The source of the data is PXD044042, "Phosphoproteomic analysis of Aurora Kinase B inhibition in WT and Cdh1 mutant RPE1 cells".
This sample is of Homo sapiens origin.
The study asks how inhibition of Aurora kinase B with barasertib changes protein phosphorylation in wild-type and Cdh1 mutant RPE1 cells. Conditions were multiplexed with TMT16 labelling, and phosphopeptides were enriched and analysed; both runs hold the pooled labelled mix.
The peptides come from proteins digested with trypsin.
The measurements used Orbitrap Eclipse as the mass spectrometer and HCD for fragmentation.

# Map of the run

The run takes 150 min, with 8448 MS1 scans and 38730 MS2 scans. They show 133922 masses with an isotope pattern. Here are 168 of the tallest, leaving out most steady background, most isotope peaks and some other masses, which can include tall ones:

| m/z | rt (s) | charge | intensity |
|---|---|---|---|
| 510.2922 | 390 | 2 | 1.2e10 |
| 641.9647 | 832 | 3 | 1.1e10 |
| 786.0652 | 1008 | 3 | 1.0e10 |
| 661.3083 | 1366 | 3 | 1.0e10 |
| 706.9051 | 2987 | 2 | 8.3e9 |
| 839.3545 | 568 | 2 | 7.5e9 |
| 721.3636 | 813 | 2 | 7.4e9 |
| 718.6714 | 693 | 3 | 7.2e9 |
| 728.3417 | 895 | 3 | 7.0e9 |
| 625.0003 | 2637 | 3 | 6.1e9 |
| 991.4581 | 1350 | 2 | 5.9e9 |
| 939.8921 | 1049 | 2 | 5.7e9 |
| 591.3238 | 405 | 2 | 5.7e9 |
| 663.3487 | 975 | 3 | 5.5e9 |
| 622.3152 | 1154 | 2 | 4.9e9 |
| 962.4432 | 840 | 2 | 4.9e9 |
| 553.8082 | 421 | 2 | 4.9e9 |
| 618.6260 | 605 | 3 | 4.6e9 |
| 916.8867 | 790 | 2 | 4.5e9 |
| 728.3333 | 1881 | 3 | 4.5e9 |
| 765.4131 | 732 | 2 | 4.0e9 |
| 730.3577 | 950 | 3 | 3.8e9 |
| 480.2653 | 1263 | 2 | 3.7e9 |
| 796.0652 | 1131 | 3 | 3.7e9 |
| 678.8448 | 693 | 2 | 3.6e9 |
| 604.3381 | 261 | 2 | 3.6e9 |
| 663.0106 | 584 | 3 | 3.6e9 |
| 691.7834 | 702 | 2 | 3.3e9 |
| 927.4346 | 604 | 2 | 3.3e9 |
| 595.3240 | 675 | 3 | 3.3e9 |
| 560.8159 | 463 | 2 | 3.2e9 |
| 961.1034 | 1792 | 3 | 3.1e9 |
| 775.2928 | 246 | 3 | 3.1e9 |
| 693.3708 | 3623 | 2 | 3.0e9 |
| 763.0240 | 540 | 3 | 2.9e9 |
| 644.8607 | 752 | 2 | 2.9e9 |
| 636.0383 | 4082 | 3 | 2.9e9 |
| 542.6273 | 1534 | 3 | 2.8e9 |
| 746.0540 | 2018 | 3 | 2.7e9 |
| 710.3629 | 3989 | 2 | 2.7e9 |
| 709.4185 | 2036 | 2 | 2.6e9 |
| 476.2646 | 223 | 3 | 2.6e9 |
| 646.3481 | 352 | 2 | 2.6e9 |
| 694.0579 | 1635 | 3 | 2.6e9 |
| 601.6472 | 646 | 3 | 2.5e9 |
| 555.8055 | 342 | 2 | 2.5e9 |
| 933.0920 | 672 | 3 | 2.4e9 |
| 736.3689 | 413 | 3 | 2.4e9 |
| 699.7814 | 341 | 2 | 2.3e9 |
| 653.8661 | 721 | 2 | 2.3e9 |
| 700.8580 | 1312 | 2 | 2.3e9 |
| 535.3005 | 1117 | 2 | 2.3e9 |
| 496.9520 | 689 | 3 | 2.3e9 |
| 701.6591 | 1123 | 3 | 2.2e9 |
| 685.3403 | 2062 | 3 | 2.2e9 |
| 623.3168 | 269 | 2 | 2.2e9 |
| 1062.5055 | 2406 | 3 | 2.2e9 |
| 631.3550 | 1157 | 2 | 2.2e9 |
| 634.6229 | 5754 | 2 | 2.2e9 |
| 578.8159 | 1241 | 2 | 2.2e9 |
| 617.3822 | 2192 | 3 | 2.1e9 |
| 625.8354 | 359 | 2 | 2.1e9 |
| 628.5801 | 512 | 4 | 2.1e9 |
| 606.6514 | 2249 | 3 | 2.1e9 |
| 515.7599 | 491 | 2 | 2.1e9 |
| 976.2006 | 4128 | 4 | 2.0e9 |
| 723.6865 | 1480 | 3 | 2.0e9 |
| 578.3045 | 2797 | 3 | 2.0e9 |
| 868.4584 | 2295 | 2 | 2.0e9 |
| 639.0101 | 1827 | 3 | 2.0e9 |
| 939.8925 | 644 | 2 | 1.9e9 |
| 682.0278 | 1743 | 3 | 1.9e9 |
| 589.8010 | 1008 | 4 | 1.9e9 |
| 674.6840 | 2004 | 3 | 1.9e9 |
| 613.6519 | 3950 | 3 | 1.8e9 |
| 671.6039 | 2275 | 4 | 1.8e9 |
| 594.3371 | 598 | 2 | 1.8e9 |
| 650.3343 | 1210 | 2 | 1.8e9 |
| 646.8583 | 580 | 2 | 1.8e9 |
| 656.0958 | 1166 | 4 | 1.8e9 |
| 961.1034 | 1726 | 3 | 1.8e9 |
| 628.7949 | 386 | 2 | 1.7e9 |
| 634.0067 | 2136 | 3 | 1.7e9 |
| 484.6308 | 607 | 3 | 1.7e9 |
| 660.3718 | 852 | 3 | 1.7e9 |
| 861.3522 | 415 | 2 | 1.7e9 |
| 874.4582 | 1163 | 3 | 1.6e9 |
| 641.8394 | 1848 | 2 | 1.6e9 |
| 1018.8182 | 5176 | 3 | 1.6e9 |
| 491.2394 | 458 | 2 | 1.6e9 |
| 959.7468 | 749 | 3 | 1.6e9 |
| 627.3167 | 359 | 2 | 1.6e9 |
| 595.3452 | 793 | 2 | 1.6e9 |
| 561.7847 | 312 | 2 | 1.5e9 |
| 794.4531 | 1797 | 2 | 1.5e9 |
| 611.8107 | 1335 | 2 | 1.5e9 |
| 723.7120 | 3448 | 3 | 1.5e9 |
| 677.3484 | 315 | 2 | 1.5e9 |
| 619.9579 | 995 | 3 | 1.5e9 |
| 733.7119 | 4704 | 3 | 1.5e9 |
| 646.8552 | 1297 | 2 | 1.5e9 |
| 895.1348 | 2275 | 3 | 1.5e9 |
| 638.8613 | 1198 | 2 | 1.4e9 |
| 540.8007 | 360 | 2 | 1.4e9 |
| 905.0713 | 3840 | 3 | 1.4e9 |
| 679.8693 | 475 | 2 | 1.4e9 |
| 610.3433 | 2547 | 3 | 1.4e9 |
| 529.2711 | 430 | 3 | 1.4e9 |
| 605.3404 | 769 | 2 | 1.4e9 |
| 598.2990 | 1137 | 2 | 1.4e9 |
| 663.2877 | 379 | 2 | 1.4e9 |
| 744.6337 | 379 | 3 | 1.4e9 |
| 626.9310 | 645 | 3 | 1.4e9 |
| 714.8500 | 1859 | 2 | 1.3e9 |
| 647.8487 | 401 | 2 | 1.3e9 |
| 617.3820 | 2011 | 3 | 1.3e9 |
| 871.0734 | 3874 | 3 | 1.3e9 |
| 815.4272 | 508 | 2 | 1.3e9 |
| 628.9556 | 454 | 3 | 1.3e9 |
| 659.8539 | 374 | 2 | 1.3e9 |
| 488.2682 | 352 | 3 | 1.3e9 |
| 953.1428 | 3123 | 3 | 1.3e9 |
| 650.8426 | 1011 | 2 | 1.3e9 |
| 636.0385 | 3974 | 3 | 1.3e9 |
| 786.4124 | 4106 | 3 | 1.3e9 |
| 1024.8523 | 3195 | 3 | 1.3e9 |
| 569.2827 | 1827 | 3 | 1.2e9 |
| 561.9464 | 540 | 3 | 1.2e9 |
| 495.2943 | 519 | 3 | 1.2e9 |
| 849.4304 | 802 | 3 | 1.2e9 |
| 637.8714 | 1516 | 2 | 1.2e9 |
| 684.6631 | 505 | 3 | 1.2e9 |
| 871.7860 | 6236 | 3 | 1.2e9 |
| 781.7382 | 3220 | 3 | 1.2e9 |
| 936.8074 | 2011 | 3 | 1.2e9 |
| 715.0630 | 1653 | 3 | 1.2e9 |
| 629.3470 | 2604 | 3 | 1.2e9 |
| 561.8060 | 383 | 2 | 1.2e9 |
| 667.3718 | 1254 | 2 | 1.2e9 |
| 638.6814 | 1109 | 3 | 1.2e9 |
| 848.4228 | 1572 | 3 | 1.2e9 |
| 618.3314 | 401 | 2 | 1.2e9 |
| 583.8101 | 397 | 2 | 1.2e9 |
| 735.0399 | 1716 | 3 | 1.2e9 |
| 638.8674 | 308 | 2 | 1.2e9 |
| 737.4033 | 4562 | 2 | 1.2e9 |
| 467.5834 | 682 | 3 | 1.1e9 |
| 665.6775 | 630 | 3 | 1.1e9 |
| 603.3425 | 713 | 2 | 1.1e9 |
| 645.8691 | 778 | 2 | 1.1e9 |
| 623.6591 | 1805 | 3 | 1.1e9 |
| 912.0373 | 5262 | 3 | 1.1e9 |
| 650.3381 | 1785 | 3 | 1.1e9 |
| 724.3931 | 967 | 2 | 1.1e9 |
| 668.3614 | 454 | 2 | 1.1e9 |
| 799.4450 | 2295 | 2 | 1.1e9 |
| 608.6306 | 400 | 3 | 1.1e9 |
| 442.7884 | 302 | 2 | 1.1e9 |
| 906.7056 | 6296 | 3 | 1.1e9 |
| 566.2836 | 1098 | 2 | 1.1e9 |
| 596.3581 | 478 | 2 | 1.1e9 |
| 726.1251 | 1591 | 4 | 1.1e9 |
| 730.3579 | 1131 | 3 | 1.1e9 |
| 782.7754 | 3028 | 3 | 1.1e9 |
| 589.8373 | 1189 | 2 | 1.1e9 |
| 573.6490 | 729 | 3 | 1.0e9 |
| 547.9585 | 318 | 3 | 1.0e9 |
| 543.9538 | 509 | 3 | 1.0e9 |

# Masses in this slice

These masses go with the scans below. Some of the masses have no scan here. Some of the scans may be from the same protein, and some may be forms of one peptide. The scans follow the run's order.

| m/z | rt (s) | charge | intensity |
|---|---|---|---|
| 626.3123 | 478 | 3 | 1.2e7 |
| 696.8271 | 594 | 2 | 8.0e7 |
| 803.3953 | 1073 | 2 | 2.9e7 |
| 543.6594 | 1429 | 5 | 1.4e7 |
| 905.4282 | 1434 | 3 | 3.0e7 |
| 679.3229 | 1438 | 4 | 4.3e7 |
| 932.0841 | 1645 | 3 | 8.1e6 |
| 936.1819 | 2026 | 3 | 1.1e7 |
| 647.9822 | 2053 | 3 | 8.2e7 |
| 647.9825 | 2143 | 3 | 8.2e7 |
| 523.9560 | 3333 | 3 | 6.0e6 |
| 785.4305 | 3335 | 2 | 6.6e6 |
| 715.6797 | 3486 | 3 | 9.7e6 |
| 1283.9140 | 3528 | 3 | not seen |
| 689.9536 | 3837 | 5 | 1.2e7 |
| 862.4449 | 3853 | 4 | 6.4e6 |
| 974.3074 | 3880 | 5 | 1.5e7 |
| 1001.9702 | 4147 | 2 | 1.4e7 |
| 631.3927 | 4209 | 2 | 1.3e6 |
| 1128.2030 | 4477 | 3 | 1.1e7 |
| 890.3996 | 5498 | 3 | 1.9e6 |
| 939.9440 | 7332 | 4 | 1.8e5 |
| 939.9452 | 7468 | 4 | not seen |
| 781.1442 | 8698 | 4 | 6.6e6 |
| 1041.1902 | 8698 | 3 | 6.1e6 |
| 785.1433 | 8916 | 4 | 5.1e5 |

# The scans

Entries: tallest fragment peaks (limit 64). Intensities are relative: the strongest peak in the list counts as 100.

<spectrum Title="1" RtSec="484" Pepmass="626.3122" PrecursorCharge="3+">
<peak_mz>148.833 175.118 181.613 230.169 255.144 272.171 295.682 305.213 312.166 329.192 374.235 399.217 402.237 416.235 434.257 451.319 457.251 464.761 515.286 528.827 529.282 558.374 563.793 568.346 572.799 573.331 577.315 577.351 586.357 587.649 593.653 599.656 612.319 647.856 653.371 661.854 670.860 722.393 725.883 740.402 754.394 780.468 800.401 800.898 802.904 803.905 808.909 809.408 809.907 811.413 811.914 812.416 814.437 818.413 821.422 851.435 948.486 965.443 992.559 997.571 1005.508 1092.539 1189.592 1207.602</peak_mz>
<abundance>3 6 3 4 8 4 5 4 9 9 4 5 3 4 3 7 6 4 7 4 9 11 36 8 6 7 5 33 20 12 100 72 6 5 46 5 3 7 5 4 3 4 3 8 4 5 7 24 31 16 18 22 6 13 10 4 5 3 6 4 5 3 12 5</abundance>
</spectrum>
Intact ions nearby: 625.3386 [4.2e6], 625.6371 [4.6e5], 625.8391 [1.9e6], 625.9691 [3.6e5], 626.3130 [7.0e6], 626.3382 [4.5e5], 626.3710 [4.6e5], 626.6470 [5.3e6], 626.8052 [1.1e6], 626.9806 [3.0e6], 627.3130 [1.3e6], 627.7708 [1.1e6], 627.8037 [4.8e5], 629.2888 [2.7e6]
Proposed peptides:
1. [TMTpro]-ERPSGPES[Phospho]PVQGPR, probability 0.99
From: Histone-lysine N-methyltransferase 2B (KMT2B, Q9UMN6)
Annotated peaks: 175.118 is y1, 272.171 is y2, 329.192 is y3, 457.251 is y4, 653.371 is y6, 434.257 is b1, 295.682 is b2++, 416.235 is b5++, 464.761 is b6++, 529.282 is b7++, 255.144 is y2-NH3, 312.166 is y3-NH3, 722.393 is y7-H3PO4, 851.435 is y8-H3PO4, 948.486 is y9-H3PO4, 1005.508 is y10-H3PO4, 1092.539 is y11-H3PO4, 1189.592 is y12-H3PO4, 573.331 is b2-NH3, 814.437 is b5-NH3, 563.793 is b8-H3PO4++, 612.319 is b9-H3PO4++, 661.854 is b10-H3PO4++, 725.883 is b11-H3PO4++, 754.394 is b12-H3PO4++, 593.653 is prec-H3PO4+++, 305.213 is intact tag

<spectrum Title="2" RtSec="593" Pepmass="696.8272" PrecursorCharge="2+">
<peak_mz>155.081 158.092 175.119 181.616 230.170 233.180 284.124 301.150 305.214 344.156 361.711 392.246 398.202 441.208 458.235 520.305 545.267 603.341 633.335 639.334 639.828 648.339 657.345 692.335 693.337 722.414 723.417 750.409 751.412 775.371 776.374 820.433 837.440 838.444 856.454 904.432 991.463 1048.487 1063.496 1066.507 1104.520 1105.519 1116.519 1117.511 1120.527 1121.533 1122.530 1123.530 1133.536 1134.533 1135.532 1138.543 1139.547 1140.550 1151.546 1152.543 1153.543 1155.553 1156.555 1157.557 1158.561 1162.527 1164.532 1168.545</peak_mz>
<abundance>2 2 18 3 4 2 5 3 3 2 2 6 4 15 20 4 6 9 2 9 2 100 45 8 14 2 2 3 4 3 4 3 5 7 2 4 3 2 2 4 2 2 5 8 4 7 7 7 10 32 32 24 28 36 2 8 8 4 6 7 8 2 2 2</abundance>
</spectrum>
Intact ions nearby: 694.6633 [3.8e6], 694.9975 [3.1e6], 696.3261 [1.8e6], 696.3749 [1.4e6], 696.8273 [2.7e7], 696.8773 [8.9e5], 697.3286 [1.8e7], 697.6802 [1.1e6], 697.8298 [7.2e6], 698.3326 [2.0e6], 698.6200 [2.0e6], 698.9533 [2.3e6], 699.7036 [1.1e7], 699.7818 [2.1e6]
Proposed peptides:
1. [TMTpro]-SQT[Phospho]FSPGER, probability 0.99
From: Protein WWC2 (WWC2, Q6AWC2)
Annotated peaks: 175.119 is y1, 458.235 is y4, 545.267 is y5, 692.335 is y6, 392.246 is b1, 520.305 is b2, 158.092 is y1-NH3, 344.156 is y3-NH3, 441.208 is y4-NH3, 775.371 is y7-H3PO4, 603.341 is b3-H3PO4, 750.409 is b4-H3PO4, 837.440 is b5-H3PO4, 305.214 is intact tag

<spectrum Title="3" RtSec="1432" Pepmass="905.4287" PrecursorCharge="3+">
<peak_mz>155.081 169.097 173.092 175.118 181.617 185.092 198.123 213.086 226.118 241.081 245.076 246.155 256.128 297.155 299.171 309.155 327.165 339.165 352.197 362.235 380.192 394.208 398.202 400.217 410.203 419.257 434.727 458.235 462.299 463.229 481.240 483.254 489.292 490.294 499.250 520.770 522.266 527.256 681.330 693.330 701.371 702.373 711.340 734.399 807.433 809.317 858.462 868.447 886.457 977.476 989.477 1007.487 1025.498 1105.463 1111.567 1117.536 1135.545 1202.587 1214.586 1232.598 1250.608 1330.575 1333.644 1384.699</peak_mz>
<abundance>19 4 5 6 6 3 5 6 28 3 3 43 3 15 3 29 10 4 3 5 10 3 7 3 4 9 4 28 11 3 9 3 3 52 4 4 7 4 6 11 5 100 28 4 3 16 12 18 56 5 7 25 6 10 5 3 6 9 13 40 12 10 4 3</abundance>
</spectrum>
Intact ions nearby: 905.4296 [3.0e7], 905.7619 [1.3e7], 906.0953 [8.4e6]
Proposed peptides:
1. [TMTpro]-GGAPDPSPGATATPGAPAQPSS[Phospho]PDAR, probability 0.95
From: Zinc finger and BTB domain-containing protein 7A (ZBTB7A, O95365)
Annotated peaks: 175.118 is y1, 246.155 is y2, 458.235 is y4, 809.317 is y7, 1105.463 is y10, 1330.575 is y13, 362.235 is b1, 419.257 is b2, 490.294 is b3, 702.373 is b5, 886.457 is b7, 1111.567 is b10, 1384.699 is b13, 527.256 is y5-H3PO4, 711.340 is y7-H3PO4, 1007.487 is y10-H3PO4, 1135.545 is y12-H3PO4, 1232.598 is y13-H3PO4, 1333.644 is y14-H3PO4, 868.447 is b7-H2O, 462.299 is a3, 858.462 is a7, 155.081 is int. PG, 169.097 is int. AP, 173.092 is int. AT, 185.092 is int. PS, 198.123 is int. QP-CO, 213.086 is int. PD, 226.118 is int. QP, 256.128 is int. TPG, 297.155 is int. PAQ, 327.165 is int. PGAT, 339.165 is int. PSPG, 394.208 is int. PAQP, 398.202 is int. PGATA, 410.203 is int. PSPGA, 481.240 is int. PAQPS, 499.250 is int. PGATAT, 522.266 is int. PGAPAQ

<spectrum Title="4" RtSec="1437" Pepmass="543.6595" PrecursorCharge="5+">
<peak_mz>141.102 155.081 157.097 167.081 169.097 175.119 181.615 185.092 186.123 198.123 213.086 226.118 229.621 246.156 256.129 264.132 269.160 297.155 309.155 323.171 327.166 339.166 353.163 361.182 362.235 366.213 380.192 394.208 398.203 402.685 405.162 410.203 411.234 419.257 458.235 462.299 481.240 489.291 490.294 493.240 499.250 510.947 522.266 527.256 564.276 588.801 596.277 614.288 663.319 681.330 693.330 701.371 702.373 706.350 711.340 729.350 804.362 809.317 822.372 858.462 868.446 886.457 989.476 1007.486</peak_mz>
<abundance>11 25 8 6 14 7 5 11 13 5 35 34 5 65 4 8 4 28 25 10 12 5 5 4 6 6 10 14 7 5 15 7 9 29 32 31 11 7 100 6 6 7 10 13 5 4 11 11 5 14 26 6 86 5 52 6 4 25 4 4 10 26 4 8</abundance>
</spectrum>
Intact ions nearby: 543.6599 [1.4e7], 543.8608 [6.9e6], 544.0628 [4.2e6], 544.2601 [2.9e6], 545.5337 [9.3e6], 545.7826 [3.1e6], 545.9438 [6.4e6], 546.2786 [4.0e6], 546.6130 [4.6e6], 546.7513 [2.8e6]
Same neutral mass as scan 3, at another charge and at about the same time. The peaks in common include scan 3's b2, b3, b5, b7, y1, y2, y4 and y7.
Proposed peptides:
1. [TMTpro]-GGAPDPSPGATATPGAPAQPSS[Phospho]PDAR, probability 0.98
From: Zinc finger and BTB domain-containing protein 7A (ZBTB7A, O95365)
Annotated peaks: 175.119 is y1, 246.156 is y2, 361.182 is y3, 458.235 is y4, 229.621 is y4++, 809.317 is y7, 405.162 is y7++, 362.235 is b1, 419.257 is b2, 490.294 is b3, 702.373 is b5, 886.457 is b7, 527.256 is y5-H3PO4, 264.132 is y5-H3PO4++, 614.288 is y6-H3PO4, 711.340 is y7-H3PO4, 1007.486 is y10-H3PO4, 868.446 is b7-H2O, 462.299 is a3, 858.462 is a7, 141.102 is int. AP-CO, 155.081 is int. PG, 157.097 is int. PS-CO, 167.081 is int. PS-H2O, 169.097 is int. AP, 185.092 is int. PS, 198.123 is int. QP-CO, 213.086 is int. PD, 226.118 is int. QP, 256.129 is int. TPG, 297.155 is int. PAQ, 323.171 is int. PGAP, 327.166 is int. PGAT, 339.166 is int. PSPG, 394.208 is int. PAQP, 398.203 is int. PGATA, 410.203 is int. PSPGA, 481.240 is int. PAQPS, 499.250 is int. PGATAT, 522.266 is int. PGAPAQ

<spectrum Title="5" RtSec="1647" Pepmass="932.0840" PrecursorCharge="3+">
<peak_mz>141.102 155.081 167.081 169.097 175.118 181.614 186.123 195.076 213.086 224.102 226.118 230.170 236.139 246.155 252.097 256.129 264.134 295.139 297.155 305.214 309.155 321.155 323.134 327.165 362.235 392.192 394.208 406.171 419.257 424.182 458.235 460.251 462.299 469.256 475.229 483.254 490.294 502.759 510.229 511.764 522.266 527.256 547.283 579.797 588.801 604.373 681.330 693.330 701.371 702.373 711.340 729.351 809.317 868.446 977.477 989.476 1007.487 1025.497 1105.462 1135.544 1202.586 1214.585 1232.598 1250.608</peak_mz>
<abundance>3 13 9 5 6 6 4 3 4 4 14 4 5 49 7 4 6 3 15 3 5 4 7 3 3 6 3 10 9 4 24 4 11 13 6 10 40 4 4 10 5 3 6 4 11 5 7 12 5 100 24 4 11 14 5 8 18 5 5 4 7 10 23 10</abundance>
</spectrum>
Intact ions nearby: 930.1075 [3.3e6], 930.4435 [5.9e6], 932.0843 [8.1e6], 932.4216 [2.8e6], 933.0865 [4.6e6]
Relative to scan 3, the neutral mass is about 79.97 Da heavier. The peaks in common include scan 3's b2, b3, b5, y1, y2, y4, y7 and y10.
Proposed peptides:
1. [TMTpro]-GGAPDPS[Phospho]PGATATPGAPAQPSS[Phospho]PDAR, probability 0.95
From: Zinc finger and BTB domain-containing protein 7A (ZBTB7A, O95365)
Annotated peaks: 175.118 is y1, 246.155 is y2, 458.235 is y4, 809.317 is y7, 1105.462 is y10, 362.235 is b1, 419.257 is b2, 490.294 is b3, 702.373 is b5, 527.256 is y5-H3PO4, 264.134 is y5-H3PO4++, 711.340 is y7-H3PO4, 1007.487 is y10-H3PO4, 1135.544 is y12-H3PO4, 1232.598 is y13-H3PO4, 868.446 is b7-H3PO4, 462.299 is a3, 141.102 is int. AP-CO, 155.081 is int. PG, 169.097 is int. AP, 213.086 is int. PD, 226.118 is int. QP, 256.129 is int. TPG, 297.155 is int. PAQ, 327.165 is int. PGAT, 394.208 is int. PAQP, 522.266 is int. PGAPAQ, 305.214 is intact tag

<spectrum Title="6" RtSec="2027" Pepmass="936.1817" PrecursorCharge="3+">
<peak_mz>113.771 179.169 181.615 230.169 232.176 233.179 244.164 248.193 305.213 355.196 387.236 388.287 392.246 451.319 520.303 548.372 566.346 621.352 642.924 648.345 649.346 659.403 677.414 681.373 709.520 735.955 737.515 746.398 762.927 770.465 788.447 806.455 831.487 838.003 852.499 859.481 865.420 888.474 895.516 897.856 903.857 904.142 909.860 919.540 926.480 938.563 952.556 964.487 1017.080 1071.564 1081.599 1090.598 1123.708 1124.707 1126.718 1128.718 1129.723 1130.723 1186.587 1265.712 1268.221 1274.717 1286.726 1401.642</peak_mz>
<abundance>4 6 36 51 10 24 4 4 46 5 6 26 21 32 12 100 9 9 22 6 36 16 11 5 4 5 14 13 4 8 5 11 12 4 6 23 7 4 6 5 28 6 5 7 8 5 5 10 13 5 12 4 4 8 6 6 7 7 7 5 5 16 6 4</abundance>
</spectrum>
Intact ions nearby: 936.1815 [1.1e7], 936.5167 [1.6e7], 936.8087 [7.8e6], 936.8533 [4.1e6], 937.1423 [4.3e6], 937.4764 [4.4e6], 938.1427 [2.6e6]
Proposed peptides:
1. [TMTpro]-K[TMTpro]K[TMTpro]DEGS[Phospho]YSLEEPK[TMTpro], probability 0.90
2. [TMTpro]-K[TMTpro]K[TMTpro]DEGSYS[Phospho]LEEPK[TMTpro], probability 0.10
From: Syndecan-1 (SDC1, P18827)
Annotated peaks (best match): 451.319 is y1, 548.372 is y2, 677.414 is y3, 806.455 is y4, 919.540 is y5, 737.515 is b1, 642.924 is b3++, 735.955 is b5++, 659.403 is y3-H2O, 788.447 is y4-H2O, 648.345 is y9-H3PO4++, 770.465 is b6-H3PO4++, 895.516 is b8-H3PO4++, 709.520 is a1, 305.213 is intact tag

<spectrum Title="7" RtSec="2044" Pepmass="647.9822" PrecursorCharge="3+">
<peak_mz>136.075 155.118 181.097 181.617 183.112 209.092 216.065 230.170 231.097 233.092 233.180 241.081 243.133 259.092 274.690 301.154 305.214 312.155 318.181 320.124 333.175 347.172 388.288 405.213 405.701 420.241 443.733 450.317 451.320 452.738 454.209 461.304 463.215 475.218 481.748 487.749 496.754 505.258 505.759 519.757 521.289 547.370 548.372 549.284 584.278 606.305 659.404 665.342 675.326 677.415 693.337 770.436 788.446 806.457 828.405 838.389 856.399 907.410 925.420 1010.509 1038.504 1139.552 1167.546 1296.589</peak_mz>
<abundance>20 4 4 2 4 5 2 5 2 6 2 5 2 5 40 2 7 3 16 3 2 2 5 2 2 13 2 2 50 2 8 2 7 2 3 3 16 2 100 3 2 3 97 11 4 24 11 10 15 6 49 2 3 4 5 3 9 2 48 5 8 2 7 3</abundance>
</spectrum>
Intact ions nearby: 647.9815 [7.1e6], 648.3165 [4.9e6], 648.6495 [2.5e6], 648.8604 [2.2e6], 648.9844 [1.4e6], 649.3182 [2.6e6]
Relative to scan 6, the neutral mass is about 864.60 Da lighter. Recurring here: that scan's y1, y2, y3 and y4.
Proposed peptides:
1. [TMTpro]-DEGSYS[Phospho]LEEPK[TMTpro], probability 0.99
From: Syndecan-1 (SDC1, P18827)
Annotated peaks: 451.320 is y1, 548.372 is y2, 274.690 is y2++, 677.415 is y3, 806.457 is y4, 420.241 is b1, 549.284 is b2, 606.305 is b3, 693.337 is b4, 856.399 is b5, 659.404 is y3-H2O, 788.446 is y4-H2O, 675.326 is b4-H2O, 838.389 is b5-H2O, 925.420 is b6-H3PO4, 1038.504 is b7-H3PO4, 1167.546 is b8-H3PO4, 1296.589 is b9-H3PO4, 521.289 is a2, 665.342 is a4, 828.405 is a5, 231.097 is int. EE-CO, 241.081 is int. EE-H2O, 243.133 is int. LE, 259.092 is int. EE, 136.075 is immonium Y, 305.214 is intact tag

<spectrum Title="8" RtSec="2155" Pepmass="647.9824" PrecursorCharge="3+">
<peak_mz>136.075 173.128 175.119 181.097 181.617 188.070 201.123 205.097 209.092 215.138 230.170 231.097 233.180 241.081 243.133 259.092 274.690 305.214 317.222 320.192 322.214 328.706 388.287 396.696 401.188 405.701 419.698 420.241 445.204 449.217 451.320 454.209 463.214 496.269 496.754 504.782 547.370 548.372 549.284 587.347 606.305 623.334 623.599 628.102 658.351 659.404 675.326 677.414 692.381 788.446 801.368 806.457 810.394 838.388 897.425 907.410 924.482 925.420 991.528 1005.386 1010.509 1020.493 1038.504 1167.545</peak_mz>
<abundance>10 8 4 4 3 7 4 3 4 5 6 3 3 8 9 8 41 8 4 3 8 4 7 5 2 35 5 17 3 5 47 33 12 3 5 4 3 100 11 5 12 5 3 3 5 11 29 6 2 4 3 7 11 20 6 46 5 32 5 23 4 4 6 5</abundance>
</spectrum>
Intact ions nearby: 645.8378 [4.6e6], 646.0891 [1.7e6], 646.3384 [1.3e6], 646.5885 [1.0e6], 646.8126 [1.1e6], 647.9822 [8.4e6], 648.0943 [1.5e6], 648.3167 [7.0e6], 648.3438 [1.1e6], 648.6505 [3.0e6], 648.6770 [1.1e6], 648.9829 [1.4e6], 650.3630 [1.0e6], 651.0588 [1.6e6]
The same precursor as scan 7, but 2 min later. A modification may sit on another residue here, which would move the fragments between the two sites. Recurring here: that scan's b1, b2, b3, y1, y2, y2++, y3 and y4.
Proposed peptides:
1. [TMTpro]-DEGS[Phospho]YSLEEPK[TMTpro], probability 0.99
From: Syndecan-1 (SDC1, P18827)
Annotated peaks: 451.320 is y1, 548.372 is y2, 274.690 is y2++, 677.414 is y3, 806.457 is y4, 420.241 is b1, 549.284 is b2, 606.305 is b3, 659.404 is y3-H2O, 788.446 is y4-H2O, 675.326 is b4-H3PO4, 838.388 is b5-H3PO4, 925.420 is b6-H3PO4, 1005.386 is b6-H2O, 1038.504 is b7-H3PO4, 1167.545 is b8-H3PO4, 173.128 is int. SL-CO, 201.123 is int. SL, 215.138 is int. LE-CO, 231.097 is int. EE-CO, 241.081 is int. EE-H2O, 243.133 is int. LE, 259.092 is int. EE, 136.075 is immonium Y, 305.214 is intact tag

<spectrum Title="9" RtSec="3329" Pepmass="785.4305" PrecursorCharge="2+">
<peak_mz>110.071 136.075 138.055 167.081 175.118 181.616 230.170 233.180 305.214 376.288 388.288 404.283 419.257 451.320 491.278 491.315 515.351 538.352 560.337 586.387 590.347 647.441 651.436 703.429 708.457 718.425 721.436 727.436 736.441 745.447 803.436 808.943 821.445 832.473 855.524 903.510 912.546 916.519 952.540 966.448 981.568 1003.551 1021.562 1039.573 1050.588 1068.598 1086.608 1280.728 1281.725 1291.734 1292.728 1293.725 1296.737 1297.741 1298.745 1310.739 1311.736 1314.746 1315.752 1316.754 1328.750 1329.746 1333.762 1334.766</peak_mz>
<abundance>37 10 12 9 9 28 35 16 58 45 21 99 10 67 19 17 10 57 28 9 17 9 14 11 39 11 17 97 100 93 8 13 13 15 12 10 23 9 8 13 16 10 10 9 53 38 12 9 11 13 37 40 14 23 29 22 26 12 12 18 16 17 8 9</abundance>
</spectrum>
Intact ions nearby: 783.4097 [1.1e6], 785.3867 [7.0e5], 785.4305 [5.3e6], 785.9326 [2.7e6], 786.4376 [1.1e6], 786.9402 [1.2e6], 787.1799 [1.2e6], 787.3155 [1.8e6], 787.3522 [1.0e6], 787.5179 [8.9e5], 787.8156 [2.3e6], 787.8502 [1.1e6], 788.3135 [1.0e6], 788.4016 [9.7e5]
Proposed peptides:
1. [TMTpro]-VSS[Phospho]GFGLSK[TMTpro], probability 0.99
From: WD repeat and FYVE domain-containing protein 3 (WDFY3, Q8IZQ1)
Annotated peaks: 451.320 is y1, 538.352 is y2, 651.436 is y3, 708.457 is y4, 855.524 is y5, 912.546 is y6, 404.283 is b1, 491.315 is b2, 419.257 is y5-H2O++, 981.568 is y7-H3PO4, 1068.598 is y8-H3PO4, 560.337 is b3-H3PO4, 821.445 is b6-H3PO4, 1021.562 is b8-H3PO4, 376.288 is a1, 736.441 is prec-H3PO4++, 305.214 is intact tag

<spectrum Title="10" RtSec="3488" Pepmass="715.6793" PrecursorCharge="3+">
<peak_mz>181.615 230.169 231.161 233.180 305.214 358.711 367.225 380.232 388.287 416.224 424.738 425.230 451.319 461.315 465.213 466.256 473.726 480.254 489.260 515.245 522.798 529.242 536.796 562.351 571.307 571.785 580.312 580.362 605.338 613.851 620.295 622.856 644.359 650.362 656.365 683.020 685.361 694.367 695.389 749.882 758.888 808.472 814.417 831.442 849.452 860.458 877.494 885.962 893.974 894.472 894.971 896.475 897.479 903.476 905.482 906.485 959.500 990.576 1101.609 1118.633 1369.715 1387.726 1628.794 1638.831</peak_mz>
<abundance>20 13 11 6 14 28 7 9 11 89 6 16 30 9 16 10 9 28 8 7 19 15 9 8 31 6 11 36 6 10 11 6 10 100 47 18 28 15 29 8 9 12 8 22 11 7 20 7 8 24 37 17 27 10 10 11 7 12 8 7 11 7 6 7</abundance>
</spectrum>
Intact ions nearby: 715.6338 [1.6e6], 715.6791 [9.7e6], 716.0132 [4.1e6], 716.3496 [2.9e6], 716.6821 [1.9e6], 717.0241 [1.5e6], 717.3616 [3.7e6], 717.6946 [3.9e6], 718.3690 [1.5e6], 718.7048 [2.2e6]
Proposed peptides:
1. [TMTpro]-RWS[Phospho]DQLS[Phospho]LDEK[TMTpro], probability 0.99
From: WD repeat and FYVE domain-containing protein 3 (WDFY3, Q8IZQ1)
Annotated peaks: 451.319 is y1, 580.362 is y2, 695.389 is y3, 808.472 is y4, 461.315 is b1, 231.161 is b1++, 465.213 is b4++, 529.242 is b5++, 562.351 is y2-H2O, 877.494 is y5-H3PO4, 990.576 is y6-H3PO4, 1118.633 is y7-H3PO4, 358.711 is b3-H3PO4++, 831.442 is b4-H3PO4, 416.224 is b4-H3PO4++, 959.500 is b5-H3PO4, 480.254 is b5-H3PO4++, 536.796 is b6-H3PO4++, 620.295 is b7-H3PO4++, 683.020 is prec-H3PO4+++, 305.214 is intact tag

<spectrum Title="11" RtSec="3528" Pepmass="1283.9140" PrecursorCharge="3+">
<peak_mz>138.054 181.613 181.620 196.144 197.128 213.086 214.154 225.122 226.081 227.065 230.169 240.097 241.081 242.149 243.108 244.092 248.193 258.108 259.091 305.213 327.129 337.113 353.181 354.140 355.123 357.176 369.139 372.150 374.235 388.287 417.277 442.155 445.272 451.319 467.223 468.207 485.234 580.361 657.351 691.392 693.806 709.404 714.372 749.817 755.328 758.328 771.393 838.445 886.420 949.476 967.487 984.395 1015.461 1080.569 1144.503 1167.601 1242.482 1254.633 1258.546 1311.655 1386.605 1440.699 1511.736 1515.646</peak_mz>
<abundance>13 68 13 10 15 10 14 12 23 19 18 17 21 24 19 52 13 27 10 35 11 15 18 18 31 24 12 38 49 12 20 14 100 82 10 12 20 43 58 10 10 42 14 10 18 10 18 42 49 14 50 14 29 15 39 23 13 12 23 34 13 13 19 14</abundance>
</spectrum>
Proposed peptides:
1. [TMTpro]-S[Phospho]APDGGDEENQEQLQDQIAEGSSIEEEEK[TMTpro], probability 0.99
From: WD repeat and FYVE domain-containing protein 3 (WDFY3, Q8IZQ1)
Annotated peaks: 451.319 is y1, 580.361 is y2, 709.404 is y3, 838.445 is y4, 967.487 is y5, 1080.569 is y6, 1167.601 is y7, 1254.633 is y8, 1311.655 is y9, 1440.699 is y10, 1511.736 is y11, 755.328 is b4, 984.395 is b7, 1242.482 is b9, 691.392 is y3-H2O, 949.476 is y5-H2O, 445.272 is b2-H3PO4, 657.351 is b4-H3PO4, 714.372 is b5-H3PO4, 771.393 is b6-H3PO4, 886.420 is b7-H3PO4, 1015.461 is b8-H3PO4, 1144.503 is b9-H3PO4, 1258.546 is b10-H3PO4, 1386.605 is b11-H3PO4, 1515.646 is b12-H3PO4, 213.086 is int. PD, 214.154 is int. QL-CO, 226.081 is int. EN-H2O, 240.097 is int. QE-H2O, 241.081 is int. EE-H2O, 242.149 is int. QL, 243.108 is int. NQ, 244.092 is int. EN, 258.108 is int. QE, 259.091 is int. EE, 327.129 is int. PDGG, 354.140 is int. ENQ-H2O, 357.176 is int. LQD, 372.150 is int. ENQ, 442.155 is int. PDGGD, 485.234 is int. QLQD, 305.213 is intact tag

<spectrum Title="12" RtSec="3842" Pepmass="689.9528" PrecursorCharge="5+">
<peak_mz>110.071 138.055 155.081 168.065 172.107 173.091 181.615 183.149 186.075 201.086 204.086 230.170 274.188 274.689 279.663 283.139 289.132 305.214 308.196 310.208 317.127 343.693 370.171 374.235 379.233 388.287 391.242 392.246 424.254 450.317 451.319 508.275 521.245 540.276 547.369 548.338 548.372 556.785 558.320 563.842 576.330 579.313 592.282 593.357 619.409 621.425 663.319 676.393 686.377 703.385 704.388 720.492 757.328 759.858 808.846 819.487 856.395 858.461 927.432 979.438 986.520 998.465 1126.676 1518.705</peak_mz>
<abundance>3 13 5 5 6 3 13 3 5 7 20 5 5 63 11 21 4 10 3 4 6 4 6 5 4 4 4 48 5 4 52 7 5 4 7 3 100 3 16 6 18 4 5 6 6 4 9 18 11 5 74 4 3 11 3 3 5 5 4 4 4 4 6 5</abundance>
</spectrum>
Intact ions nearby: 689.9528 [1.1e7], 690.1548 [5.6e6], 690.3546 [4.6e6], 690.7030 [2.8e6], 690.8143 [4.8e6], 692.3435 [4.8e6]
Proposed peptides:
1. [TMTpro]-SPSQPGQS[Phospho]GLC[Carbamidomethyl]GVAAAATGHTPPLAEAPK[TMTpro], probability 0.75
2. [TMTpro]-SPSQPGQSGLC[Carbamidomethyl]GVAAAATGHT[Phospho]PPLAEAPK[TMTpro], probability 0.10
From: Protein WWC2 (WWC2, Q6AWC2)
Annotated peaks (best match): 451.319 is y1, 548.372 is y2, 274.689 is y2++, 619.409 is y3, 310.208 is y3++, 819.487 is y5, 1126.676 is y8, 563.842 is y8++, 392.246 is b1, 576.330 is b3, 704.388 is b4, 858.461 is b6, 986.520 is b7, 558.320 is b3-H2O, 686.377 is b4-H2O, 548.338 is a3, 676.393 is a4, 155.081 is int. PG, 173.091 is int. AT, 201.086 is int. AE, 283.139 is int. QPG, 308.196 is int. PPL, 317.127 is int. C[Carbamidomethyl]GV, 370.171 is int. SQPG, 379.233 is int. PPLA, 508.275 is int. PPLAE, 579.313 is int. PPLAEA, 110.071 is immonium H, 305.214 is intact tag

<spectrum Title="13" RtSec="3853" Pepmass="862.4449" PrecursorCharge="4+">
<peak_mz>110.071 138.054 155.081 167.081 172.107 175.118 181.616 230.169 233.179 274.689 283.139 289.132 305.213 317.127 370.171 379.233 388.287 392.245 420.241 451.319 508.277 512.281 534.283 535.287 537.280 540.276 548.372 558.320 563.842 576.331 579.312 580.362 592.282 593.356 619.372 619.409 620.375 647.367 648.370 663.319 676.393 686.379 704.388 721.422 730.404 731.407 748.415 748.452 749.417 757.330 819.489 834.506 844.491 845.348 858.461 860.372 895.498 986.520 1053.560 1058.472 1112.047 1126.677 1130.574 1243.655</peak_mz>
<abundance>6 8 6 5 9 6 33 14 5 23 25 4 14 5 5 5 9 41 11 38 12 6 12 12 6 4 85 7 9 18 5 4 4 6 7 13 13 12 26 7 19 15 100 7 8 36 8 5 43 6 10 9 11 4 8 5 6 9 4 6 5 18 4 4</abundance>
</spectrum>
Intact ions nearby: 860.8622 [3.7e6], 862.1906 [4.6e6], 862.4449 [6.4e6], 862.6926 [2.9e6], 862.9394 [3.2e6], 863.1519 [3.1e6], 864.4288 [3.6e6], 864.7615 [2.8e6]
Proposed peptides:
1. [TMTpro]-SPSQPGQSGLC[Carbamidomethyl]GVAAAATGHT[Phospho]PPLAEAPK[TMTpro] at M+1, probability 0.60
2. [TMTpro]-SPSQPGQSGLC[Carbamidomethyl]GVAAAAT[Phospho]GHTPPLAEAPK[TMTpro] at M+1, probability 0.30
From: Protein WWC2 (WWC2, Q6AWC2)
Annotated peaks (best match): 451.319 is y1, 548.372 is y2, 274.689 is y2++, 619.409 is y3, 748.452 is y4, 819.489 is y5, 1126.677 is y8, 563.842 is y8++, 392.245 is b1, 576.331 is b3, 704.388 is b4, 858.461 is b6, 986.520 is b7, 1130.574 is b9, 1243.655 is b10, 558.320 is b3-H2O, 686.379 is b4-H2O, 676.393 is a4, 155.081 is int. PG, 283.139 is int. QPG, 317.127 is int. C[Carbamidomethyl]GV, 370.171 is int. SQPG, 379.233 is int. PPLA, 508.277 is int. PPLAE, 540.276 is int. PGQSGL, 579.312 is int. PPLAEA, 110.071 is immonium H, 305.213 is intact tag

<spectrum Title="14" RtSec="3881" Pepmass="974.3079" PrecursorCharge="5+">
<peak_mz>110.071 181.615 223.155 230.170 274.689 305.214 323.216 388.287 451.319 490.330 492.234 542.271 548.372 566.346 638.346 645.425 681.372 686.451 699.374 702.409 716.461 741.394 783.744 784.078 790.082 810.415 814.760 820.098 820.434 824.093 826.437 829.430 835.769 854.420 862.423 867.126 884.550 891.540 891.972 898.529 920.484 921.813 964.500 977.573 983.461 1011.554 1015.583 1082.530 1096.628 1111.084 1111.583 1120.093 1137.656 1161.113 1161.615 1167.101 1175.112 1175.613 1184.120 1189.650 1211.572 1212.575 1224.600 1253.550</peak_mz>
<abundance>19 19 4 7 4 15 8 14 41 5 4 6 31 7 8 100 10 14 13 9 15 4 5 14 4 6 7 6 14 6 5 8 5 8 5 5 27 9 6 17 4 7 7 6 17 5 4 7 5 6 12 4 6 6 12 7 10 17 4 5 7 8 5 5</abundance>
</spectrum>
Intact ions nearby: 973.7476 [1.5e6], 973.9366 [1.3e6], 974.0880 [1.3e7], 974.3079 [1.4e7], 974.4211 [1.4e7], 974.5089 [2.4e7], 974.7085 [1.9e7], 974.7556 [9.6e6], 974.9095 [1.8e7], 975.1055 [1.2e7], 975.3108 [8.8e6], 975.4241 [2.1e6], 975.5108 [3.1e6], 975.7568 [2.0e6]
Proposed peptides:
1. [TMTpro]-LS[Phospho]RGSIDREDGSLQGPIGNQHIY[Phospho]QPVGK[TMTpro]PDPAAPPK[TMTpro], probability 0.30
2. [TMTpro]-LS[Phospho]RGSIDREDGS[Phospho]LQGPIGNQHIYQPVGK[TMTpro]PDPAAPPK[TMTpro], probability 0.15
3. [TMTpro]-LSRGS[Phospho]IDREDGSLQGPIGNQHIY[Phospho]QPVGK[TMTpro]PDPAAPPK[TMTpro], probability 0.15
4. [TMTpro]-LSRGSIDREDGS[Phospho]LQGPIGNQHIY[Phospho]QPVGK[TMTpro]PDPAAPPK[TMTpro], probability 0.10
From: Focal adhesion kinase 1 (PTK2, Q05397), if the peptide is right
Annotated peaks (best match): 451.319 is y1, 548.372 is y2, 274.689 is y2++, 645.425 is y3, 323.216 is y3++, 716.461 is y4, 884.550 is y6, 1096.628 is y8, 891.540 is y12++, 741.394 is b3, 1015.583 is b7-H3PO4, 1120.093 is b19-H3PO4++, 1184.120 is b20-H3PO4++, 1224.600 is b20-NH3++, 490.330 is int. GK[TMTpro], 686.451 is int. PVGK[TMTpro], 702.409 is int. GK[TMTpro]PD, 898.529 is int. PVGK[TMTpro]PD, 110.071 is immonium H, 305.214 is intact tag

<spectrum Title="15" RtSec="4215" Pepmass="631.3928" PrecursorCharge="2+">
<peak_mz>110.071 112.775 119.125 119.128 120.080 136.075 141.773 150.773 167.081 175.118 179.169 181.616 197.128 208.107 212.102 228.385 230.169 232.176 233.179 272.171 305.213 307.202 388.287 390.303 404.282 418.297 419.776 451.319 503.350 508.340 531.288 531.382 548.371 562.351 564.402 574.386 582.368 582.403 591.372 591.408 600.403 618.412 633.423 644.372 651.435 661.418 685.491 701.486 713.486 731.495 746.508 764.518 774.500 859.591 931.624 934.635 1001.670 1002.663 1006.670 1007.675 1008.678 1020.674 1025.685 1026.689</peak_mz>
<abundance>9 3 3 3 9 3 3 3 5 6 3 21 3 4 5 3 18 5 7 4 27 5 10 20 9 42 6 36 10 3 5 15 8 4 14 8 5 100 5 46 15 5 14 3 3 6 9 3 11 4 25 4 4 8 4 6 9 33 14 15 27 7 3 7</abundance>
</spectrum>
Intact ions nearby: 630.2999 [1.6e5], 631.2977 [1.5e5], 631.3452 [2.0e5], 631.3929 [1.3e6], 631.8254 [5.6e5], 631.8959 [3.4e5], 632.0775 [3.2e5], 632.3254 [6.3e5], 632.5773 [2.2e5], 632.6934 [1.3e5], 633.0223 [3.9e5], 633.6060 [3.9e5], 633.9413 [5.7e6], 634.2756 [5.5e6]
Proposed peptides:
1. [TMTpro]-LISILGDAR, probability 0.65
From: Leucine-rich repeat-containing protein 49 (LRRC49, Q8IUZ0), if the peptide is right
Annotated peaks: 175.118 is y1, 531.288 is y5, 644.372 is y6, 418.297 is b1, 531.382 is b2, 618.412 is b3, 731.495 is b4, 600.403 is b3-H2O, 713.486 is b4-H2O, 390.303 is a1, 305.213 is intact tag

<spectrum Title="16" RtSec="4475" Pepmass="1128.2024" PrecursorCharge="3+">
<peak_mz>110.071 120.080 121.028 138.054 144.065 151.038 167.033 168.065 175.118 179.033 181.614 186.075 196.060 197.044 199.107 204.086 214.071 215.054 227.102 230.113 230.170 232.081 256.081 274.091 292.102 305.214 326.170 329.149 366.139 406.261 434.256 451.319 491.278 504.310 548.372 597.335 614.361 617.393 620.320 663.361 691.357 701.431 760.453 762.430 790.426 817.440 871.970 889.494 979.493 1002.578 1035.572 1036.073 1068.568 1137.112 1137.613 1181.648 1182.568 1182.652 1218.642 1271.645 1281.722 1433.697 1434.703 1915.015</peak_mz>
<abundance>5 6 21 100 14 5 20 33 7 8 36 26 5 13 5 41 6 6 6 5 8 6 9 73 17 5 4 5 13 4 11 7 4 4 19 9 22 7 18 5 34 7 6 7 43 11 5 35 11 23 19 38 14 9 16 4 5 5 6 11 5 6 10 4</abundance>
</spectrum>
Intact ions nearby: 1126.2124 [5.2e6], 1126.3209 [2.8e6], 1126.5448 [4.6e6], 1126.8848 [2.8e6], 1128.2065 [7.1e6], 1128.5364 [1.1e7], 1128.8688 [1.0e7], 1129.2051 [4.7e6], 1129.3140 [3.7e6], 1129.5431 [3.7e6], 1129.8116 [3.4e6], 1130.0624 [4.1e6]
Proposed peptides:
1. [TMTpro]-EGEAVVLPEVEPGLT[Glycan:O-HexNAc2Hex2NeuAc2]AR, probability 0.90
From: Syndecan-1 (SDC1, P18827)
Annotated peaks: 175.118 is y1, 614.361 is y6, 1068.568 is y10, 1181.648 is y11, 434.256 is b1, 491.278 is b2, 620.320 is b3, 691.357 is b4, 790.426 is b5, 889.494 is b6, 1002.578 is b7, 597.335 is y6-NH3, 406.261 is a1, 663.361 is a4, 762.430 is a5, 138.054 is oxonium HexNAc fragment, 144.065 is oxonium HexNAc fragment, 168.065 is oxonium HexNAc-2H2O, 186.075 is oxonium HexNAc-H2O, 204.086 is oxonium HexNAc, 274.091 is oxonium NeuAc-H2O, 292.102 is oxonium NeuAc, 366.139 is oxonium HexHexNAc, 1035.572 is Y0++, 1137.112 is Y1++, 199.107 is int. PE-CO, 227.102 is int. PE, 326.170 is int. PEV, 305.214 is intact tag, 1036.073 is Y0++ 13C, 1137.613 is Y1++ 13C, 1182.652 is y11 13C

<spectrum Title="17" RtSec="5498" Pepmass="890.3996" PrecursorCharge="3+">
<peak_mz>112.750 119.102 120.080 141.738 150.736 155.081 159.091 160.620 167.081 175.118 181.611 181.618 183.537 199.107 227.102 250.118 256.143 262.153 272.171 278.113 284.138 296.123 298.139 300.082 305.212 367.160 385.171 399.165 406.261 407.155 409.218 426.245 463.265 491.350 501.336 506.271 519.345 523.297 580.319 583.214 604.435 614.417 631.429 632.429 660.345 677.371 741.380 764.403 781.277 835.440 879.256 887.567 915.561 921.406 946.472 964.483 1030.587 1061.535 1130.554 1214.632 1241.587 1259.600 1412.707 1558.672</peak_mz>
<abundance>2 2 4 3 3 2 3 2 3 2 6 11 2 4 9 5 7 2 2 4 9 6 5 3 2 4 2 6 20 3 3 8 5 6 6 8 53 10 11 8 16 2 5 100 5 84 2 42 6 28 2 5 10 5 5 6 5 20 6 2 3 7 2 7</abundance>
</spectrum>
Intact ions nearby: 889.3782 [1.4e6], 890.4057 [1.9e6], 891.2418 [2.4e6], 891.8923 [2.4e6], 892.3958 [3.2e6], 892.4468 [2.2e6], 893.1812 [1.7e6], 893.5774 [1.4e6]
Proposed peptides:
1. [TMTpro]-TLLPWDS[Phospho]DES[Phospho]PEASPGPPGPR, probability 0.99
From: Histone-lysine N-methyltransferase 2B (KMT2B, Q9UMN6)
Annotated peaks: 175.118 is y1, 272.171 is y2, 426.245 is y4, 523.297 is y5, 262.153 is y5++, 580.319 is y6, 677.371 is y7, 764.403 is y8, 835.440 is y9, 964.483 is y10, 1061.535 is y11, 406.261 is b1, 519.345 is b2, 632.429 is b3, 915.561 is b5, 1030.587 is b6, 409.218 is y4-NH3, 506.271 is y5-NH3, 660.345 is y7-NH3, 946.472 is y10-H2O, 1130.554 is y12-H3PO4, 1259.600 is y13-H3PO4, 501.336 is b2-H2O, 614.417 is b3-H2O, 1214.632 is b8-H3PO4, 491.350 is a2, 604.435 is a3, 887.567 is a5, 155.081 is int. PG, 199.107 is int. PE-CO, 227.102 is int. PE, 256.143 is int. PW-CO, 284.138 is int. PW, 298.139 is int. PEA, 385.171 is int. PEAS, 399.165 is int. PWD, 159.091 is immonium W, 305.212 is intact tag

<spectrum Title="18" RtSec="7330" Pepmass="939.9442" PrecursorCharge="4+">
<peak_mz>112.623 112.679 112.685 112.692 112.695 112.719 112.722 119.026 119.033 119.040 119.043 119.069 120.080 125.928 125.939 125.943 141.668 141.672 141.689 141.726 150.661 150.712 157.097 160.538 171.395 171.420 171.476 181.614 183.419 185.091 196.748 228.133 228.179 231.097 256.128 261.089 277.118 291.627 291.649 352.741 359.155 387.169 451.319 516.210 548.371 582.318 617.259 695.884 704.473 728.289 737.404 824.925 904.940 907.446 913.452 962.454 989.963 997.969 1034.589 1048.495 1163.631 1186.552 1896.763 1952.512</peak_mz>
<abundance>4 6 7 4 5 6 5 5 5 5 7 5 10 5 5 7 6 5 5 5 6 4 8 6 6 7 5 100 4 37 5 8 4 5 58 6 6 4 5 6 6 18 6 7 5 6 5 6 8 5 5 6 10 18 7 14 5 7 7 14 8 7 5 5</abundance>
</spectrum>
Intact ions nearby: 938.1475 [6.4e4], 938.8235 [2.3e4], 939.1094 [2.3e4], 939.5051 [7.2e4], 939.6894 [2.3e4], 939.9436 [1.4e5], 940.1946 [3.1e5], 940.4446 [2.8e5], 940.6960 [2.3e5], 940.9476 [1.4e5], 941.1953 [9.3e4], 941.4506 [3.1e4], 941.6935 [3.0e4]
Proposed peptides:
1. [Acetyl]-AAAMETEQLGVEIFETADC[Carbamidomethyl]EENIESQDRPK[TMTpro], probability 0.99
From: Dipeptidyl peptidase 8 (DPP8, Q6V1X1)
Annotated peaks: 451.319 is y1, 548.371 is y2, 704.473 is y3, 352.741 is y3++, 1034.589 is y6, 1163.631 is y7, 582.318 is y7++, 695.884 is y9++, 824.925 is y11++, 904.940 is y12++, 962.454 is y13++, 997.969 is y14++, 1048.495 is y15++, 1186.552 is y17++, 185.091 is b2, 256.128 is b3, 387.169 is b4, 516.210 is b5, 617.259 is b6, 728.289 is b7-H2O, 157.097 is a2, 228.133 is a3, 231.097 is int. ET, 261.089 is int. ME, 277.118 is int. FE, 359.155 is int. TEQ, 120.080 is immonium F

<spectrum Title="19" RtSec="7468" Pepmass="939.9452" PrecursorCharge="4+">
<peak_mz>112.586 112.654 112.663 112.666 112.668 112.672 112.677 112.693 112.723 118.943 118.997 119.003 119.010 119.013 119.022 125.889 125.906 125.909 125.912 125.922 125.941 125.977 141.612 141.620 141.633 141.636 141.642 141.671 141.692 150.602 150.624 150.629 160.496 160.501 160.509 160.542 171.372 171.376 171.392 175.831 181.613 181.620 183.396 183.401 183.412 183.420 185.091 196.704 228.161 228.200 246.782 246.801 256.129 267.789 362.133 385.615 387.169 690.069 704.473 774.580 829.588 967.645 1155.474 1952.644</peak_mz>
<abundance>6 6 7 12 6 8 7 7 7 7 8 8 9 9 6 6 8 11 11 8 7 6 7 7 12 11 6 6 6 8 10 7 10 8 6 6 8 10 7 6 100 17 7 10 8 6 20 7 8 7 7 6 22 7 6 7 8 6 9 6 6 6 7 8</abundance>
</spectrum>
Same precursor as scan 18, but 2 min later. The peaks in common include scan 18's b2, b3, b4 and y3.
Proposed peptides:
1. [Acetyl]-AAAMETEQLGVEIFETADC[Carbamidomethyl]EENIESQDRPK[TMTpro], probability 0.60
From: Dipeptidyl peptidase 8 (DPP8, Q6V1X1), if the peptide is right
Annotated peaks: 704.473 is y3, 185.091 is b2, 256.129 is b3, 387.169 is b4

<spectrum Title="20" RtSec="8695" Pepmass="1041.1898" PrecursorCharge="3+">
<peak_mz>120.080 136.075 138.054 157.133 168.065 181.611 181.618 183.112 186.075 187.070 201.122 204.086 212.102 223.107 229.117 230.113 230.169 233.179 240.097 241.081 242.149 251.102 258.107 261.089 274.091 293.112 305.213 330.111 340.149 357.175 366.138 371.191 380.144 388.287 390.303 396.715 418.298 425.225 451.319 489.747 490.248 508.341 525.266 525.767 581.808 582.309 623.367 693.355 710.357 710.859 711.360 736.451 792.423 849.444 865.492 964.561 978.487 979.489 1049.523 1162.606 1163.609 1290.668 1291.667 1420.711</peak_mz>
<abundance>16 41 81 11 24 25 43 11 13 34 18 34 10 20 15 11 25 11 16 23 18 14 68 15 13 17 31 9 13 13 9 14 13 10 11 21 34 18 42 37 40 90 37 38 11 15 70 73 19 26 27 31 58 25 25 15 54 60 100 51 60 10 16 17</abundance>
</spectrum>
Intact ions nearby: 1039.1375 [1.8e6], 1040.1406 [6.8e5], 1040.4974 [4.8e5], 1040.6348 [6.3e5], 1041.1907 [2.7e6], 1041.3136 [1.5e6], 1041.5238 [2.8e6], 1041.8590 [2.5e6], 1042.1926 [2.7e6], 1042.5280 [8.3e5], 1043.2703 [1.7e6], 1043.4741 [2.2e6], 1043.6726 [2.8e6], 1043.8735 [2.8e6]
Proposed peptides:
1. [TMTpro]-LC[Carbamidomethyl]DVGEAIQEVMESYEVEIDGK[TMTpro], probability 0.99
From: Methionine aminopeptidase 2 (METAP2, P50579)
Annotated peaks: 451.319 is y1, 508.341 is y2, 623.367 is y3, 736.451 is y4, 865.492 is y5, 964.561 is y6, 418.298 is b1, 693.355 is b3, 792.423 is b4, 849.444 is b5, 978.487 is b6, 1049.523 is b7, 1162.606 is b8, 1290.668 is b9, 390.303 is a1, 240.097 is int. GEA-H2O, 258.107 is int. GEA, 357.175 is int. QEV, 371.191 is int. IQE, 380.144 is int. ESY, 136.075 is immonium Y, 305.213 is intact tag, 979.489 is b6 13C, 1163.609 is b8 13C, 1291.667 is b9 13C

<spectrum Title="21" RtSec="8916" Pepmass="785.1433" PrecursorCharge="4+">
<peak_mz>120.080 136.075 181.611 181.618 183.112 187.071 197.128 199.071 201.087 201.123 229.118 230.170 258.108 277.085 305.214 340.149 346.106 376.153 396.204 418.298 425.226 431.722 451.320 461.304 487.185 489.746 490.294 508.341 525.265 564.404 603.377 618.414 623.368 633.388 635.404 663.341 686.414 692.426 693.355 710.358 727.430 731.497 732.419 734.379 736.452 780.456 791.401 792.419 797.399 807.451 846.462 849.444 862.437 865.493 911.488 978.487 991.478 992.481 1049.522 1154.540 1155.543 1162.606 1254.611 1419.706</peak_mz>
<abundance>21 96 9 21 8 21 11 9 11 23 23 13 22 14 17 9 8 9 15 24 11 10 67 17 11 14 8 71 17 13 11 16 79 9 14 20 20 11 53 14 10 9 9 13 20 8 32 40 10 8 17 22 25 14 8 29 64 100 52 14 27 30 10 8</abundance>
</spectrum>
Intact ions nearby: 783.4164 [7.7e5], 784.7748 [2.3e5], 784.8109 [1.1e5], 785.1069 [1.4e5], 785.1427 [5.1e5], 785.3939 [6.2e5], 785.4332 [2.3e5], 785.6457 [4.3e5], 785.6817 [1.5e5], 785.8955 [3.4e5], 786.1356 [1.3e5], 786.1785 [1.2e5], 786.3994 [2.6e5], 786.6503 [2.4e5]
Compared with scan 20, this peptide measures about 16.00 Da heavier. Shared peaks include scan 20's b6, b7, b8, y1, y2, y3, y4 and y5.
Proposed peptides:
1. [TMTpro]-LC[Carbamidomethyl]DVGEAIQEVM[Oxidation]ESYEVEIDGK[TMTpro], probability 0.99
From: Methionine aminopeptidase 2 (METAP2, P50579)
Annotated peaks: 451.320 is y1, 508.341 is y2, 623.368 is y3, 736.452 is y4, 865.493 is y5, 418.298 is b1, 693.355 is b3, 792.419 is b4, 849.444 is b5, 978.487 is b6, 1049.522 is b7, 1162.606 is b8, 1419.706 is b10, 187.071 is int. GE, 201.087 is int. EA, 201.123 is int. EV-CO, 229.118 is int. EV, 258.108 is int. QE, 277.085 is int. M[Oxidation]E, 376.153 is int. EVM[Oxidation], 136.075 is immonium Y, 305.214 is intact tag

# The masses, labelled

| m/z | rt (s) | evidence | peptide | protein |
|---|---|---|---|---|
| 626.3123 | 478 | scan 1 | [TMTpro]-ERPSGPES[Phospho]PVQGPR | KMT2B |
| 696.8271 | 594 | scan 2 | [TMTpro]-SQT[Phospho]FSPGER | WWC2 |
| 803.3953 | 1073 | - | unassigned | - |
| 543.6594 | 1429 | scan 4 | [TMTpro]-GGAPDPSPGATATPGAPAQPSS[Phospho]PDAR | ZBTB7A |
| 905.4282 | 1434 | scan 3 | [TMTpro]-GGAPDPSPGATATPGAPAQPSS[Phospho]PDAR | ZBTB7A |
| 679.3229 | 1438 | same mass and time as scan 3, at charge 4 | [TMTpro]-GGAPDPSPGATATPGAPAQPSS[Phospho]PDAR | ZBTB7A |
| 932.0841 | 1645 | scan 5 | [TMTpro]-GGAPDPS[Phospho]PGATATPGAPAQPSS[Phospho]PDAR | ZBTB7A |
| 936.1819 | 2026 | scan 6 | [TMTpro]-K[TMTpro]K[TMTpro]DEGS[Phospho]YSLEEPK[TMTpro] (site uncertain) | SDC1 |
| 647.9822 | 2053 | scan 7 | [TMTpro]-DEGSYS[Phospho]LEEPK[TMTpro] | SDC1 |
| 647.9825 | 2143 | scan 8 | [TMTpro]-DEGS[Phospho]YSLEEPK[TMTpro] | SDC1 |
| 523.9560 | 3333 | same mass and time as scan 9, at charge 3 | [TMTpro]-VSS[Phospho]GFGLSK[TMTpro] | WDFY3 |
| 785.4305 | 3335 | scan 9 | [TMTpro]-VSS[Phospho]GFGLSK[TMTpro] | WDFY3 |
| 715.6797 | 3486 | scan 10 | [TMTpro]-RWS[Phospho]DQLS[Phospho]LDEK[TMTpro] | WDFY3 |
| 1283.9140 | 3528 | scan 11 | [TMTpro]-S[Phospho]APDGGDEENQEQLQDQIAEGSSIEEEEK[TMTpro] | WDFY3 |
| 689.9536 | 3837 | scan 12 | [TMTpro]-SPSQPGQS[Phospho]GLC[Carbamidomethyl]GVAAAATGHTPPLAEAPK[TMTpro] (site uncertain) | WWC2 |
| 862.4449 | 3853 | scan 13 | [TMTpro]-SPSQPGQSGLC[Carbamidomethyl]GVAAAATGHT[Phospho]PPLAEAPK[TMTpro] at M+1 (site uncertain) | WWC2 |
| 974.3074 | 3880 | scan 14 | [TMTpro]-LS[Phospho]RGSIDREDGSLQGPIGNQHIY[Phospho]QPVGK[TMTpro]PDPAAPPK[TMTpro] (only a guess) | PTK2, if the peptide is right |
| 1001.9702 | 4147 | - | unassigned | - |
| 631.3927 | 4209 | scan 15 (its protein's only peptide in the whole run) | [TMTpro]-LISILGDAR (uncertain) | LRRC49, if the peptide is right (rests on one peptide) |
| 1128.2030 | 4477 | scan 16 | [TMTpro]-EGEAVVLPEVEPGLT[Glycan:O-HexNAc2Hex2NeuAc2]AR | SDC1 |
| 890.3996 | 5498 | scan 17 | [TMTpro]-TLLPWDS[Phospho]DES[Phospho]PEASPGPPGPR | KMT2B |
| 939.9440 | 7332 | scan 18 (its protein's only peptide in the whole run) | [Acetyl]-AAAMETEQLGVEIFETADC[Carbamidomethyl]EENIESQDRPK[TMTpro] | DPP8 (rests on one peptide) |
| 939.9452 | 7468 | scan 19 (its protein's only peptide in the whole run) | [Acetyl]-AAAMETEQLGVEIFETADC[Carbamidomethyl]EENIESQDRPK[TMTpro] (uncertain) | DPP8, if the peptide is right (rests on one peptide) |
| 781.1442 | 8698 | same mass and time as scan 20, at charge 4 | [TMTpro]-LC[Carbamidomethyl]DVGEAIQEVMESYEVEIDGK[TMTpro] | METAP2 |
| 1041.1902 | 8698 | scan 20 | [TMTpro]-LC[Carbamidomethyl]DVGEAIQEVMESYEVEIDGK[TMTpro] | METAP2 |
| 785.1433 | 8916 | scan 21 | [TMTpro]-LC[Carbamidomethyl]DVGEAIQEVM[Oxidation]ESYEVEIDGK[TMTpro] | METAP2 |

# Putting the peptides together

- Scans 1 and 17: 2 peptides of Histone-lysine N-methyltransferase 2B (KMT2B, Q9UMN6). These scans cover residues 854-867 and 1026-1046 of its 2715 residues.
- Scans 2, 12 and 13: 2 peptides of Protein WWC2 (WWC2, Q6AWC2). These scans cover residues 513-541 and 1002-1010 of its 1192 residues.
- Scans 6, 7, 8 and 16: 3 peptides of Syndecan-1 (SDC1, P18827). These scans cover residues 101-117 and 280-292 of its 310 residues.
- Scans 9, 10 and 11: 3 peptides of WD repeat and FYVE domain-containing protein 3 (WDFY3, Q8IZQ1). These scans cover residues 2276-2284, 2492-2520 and 3333-3343 of its 3526 residues.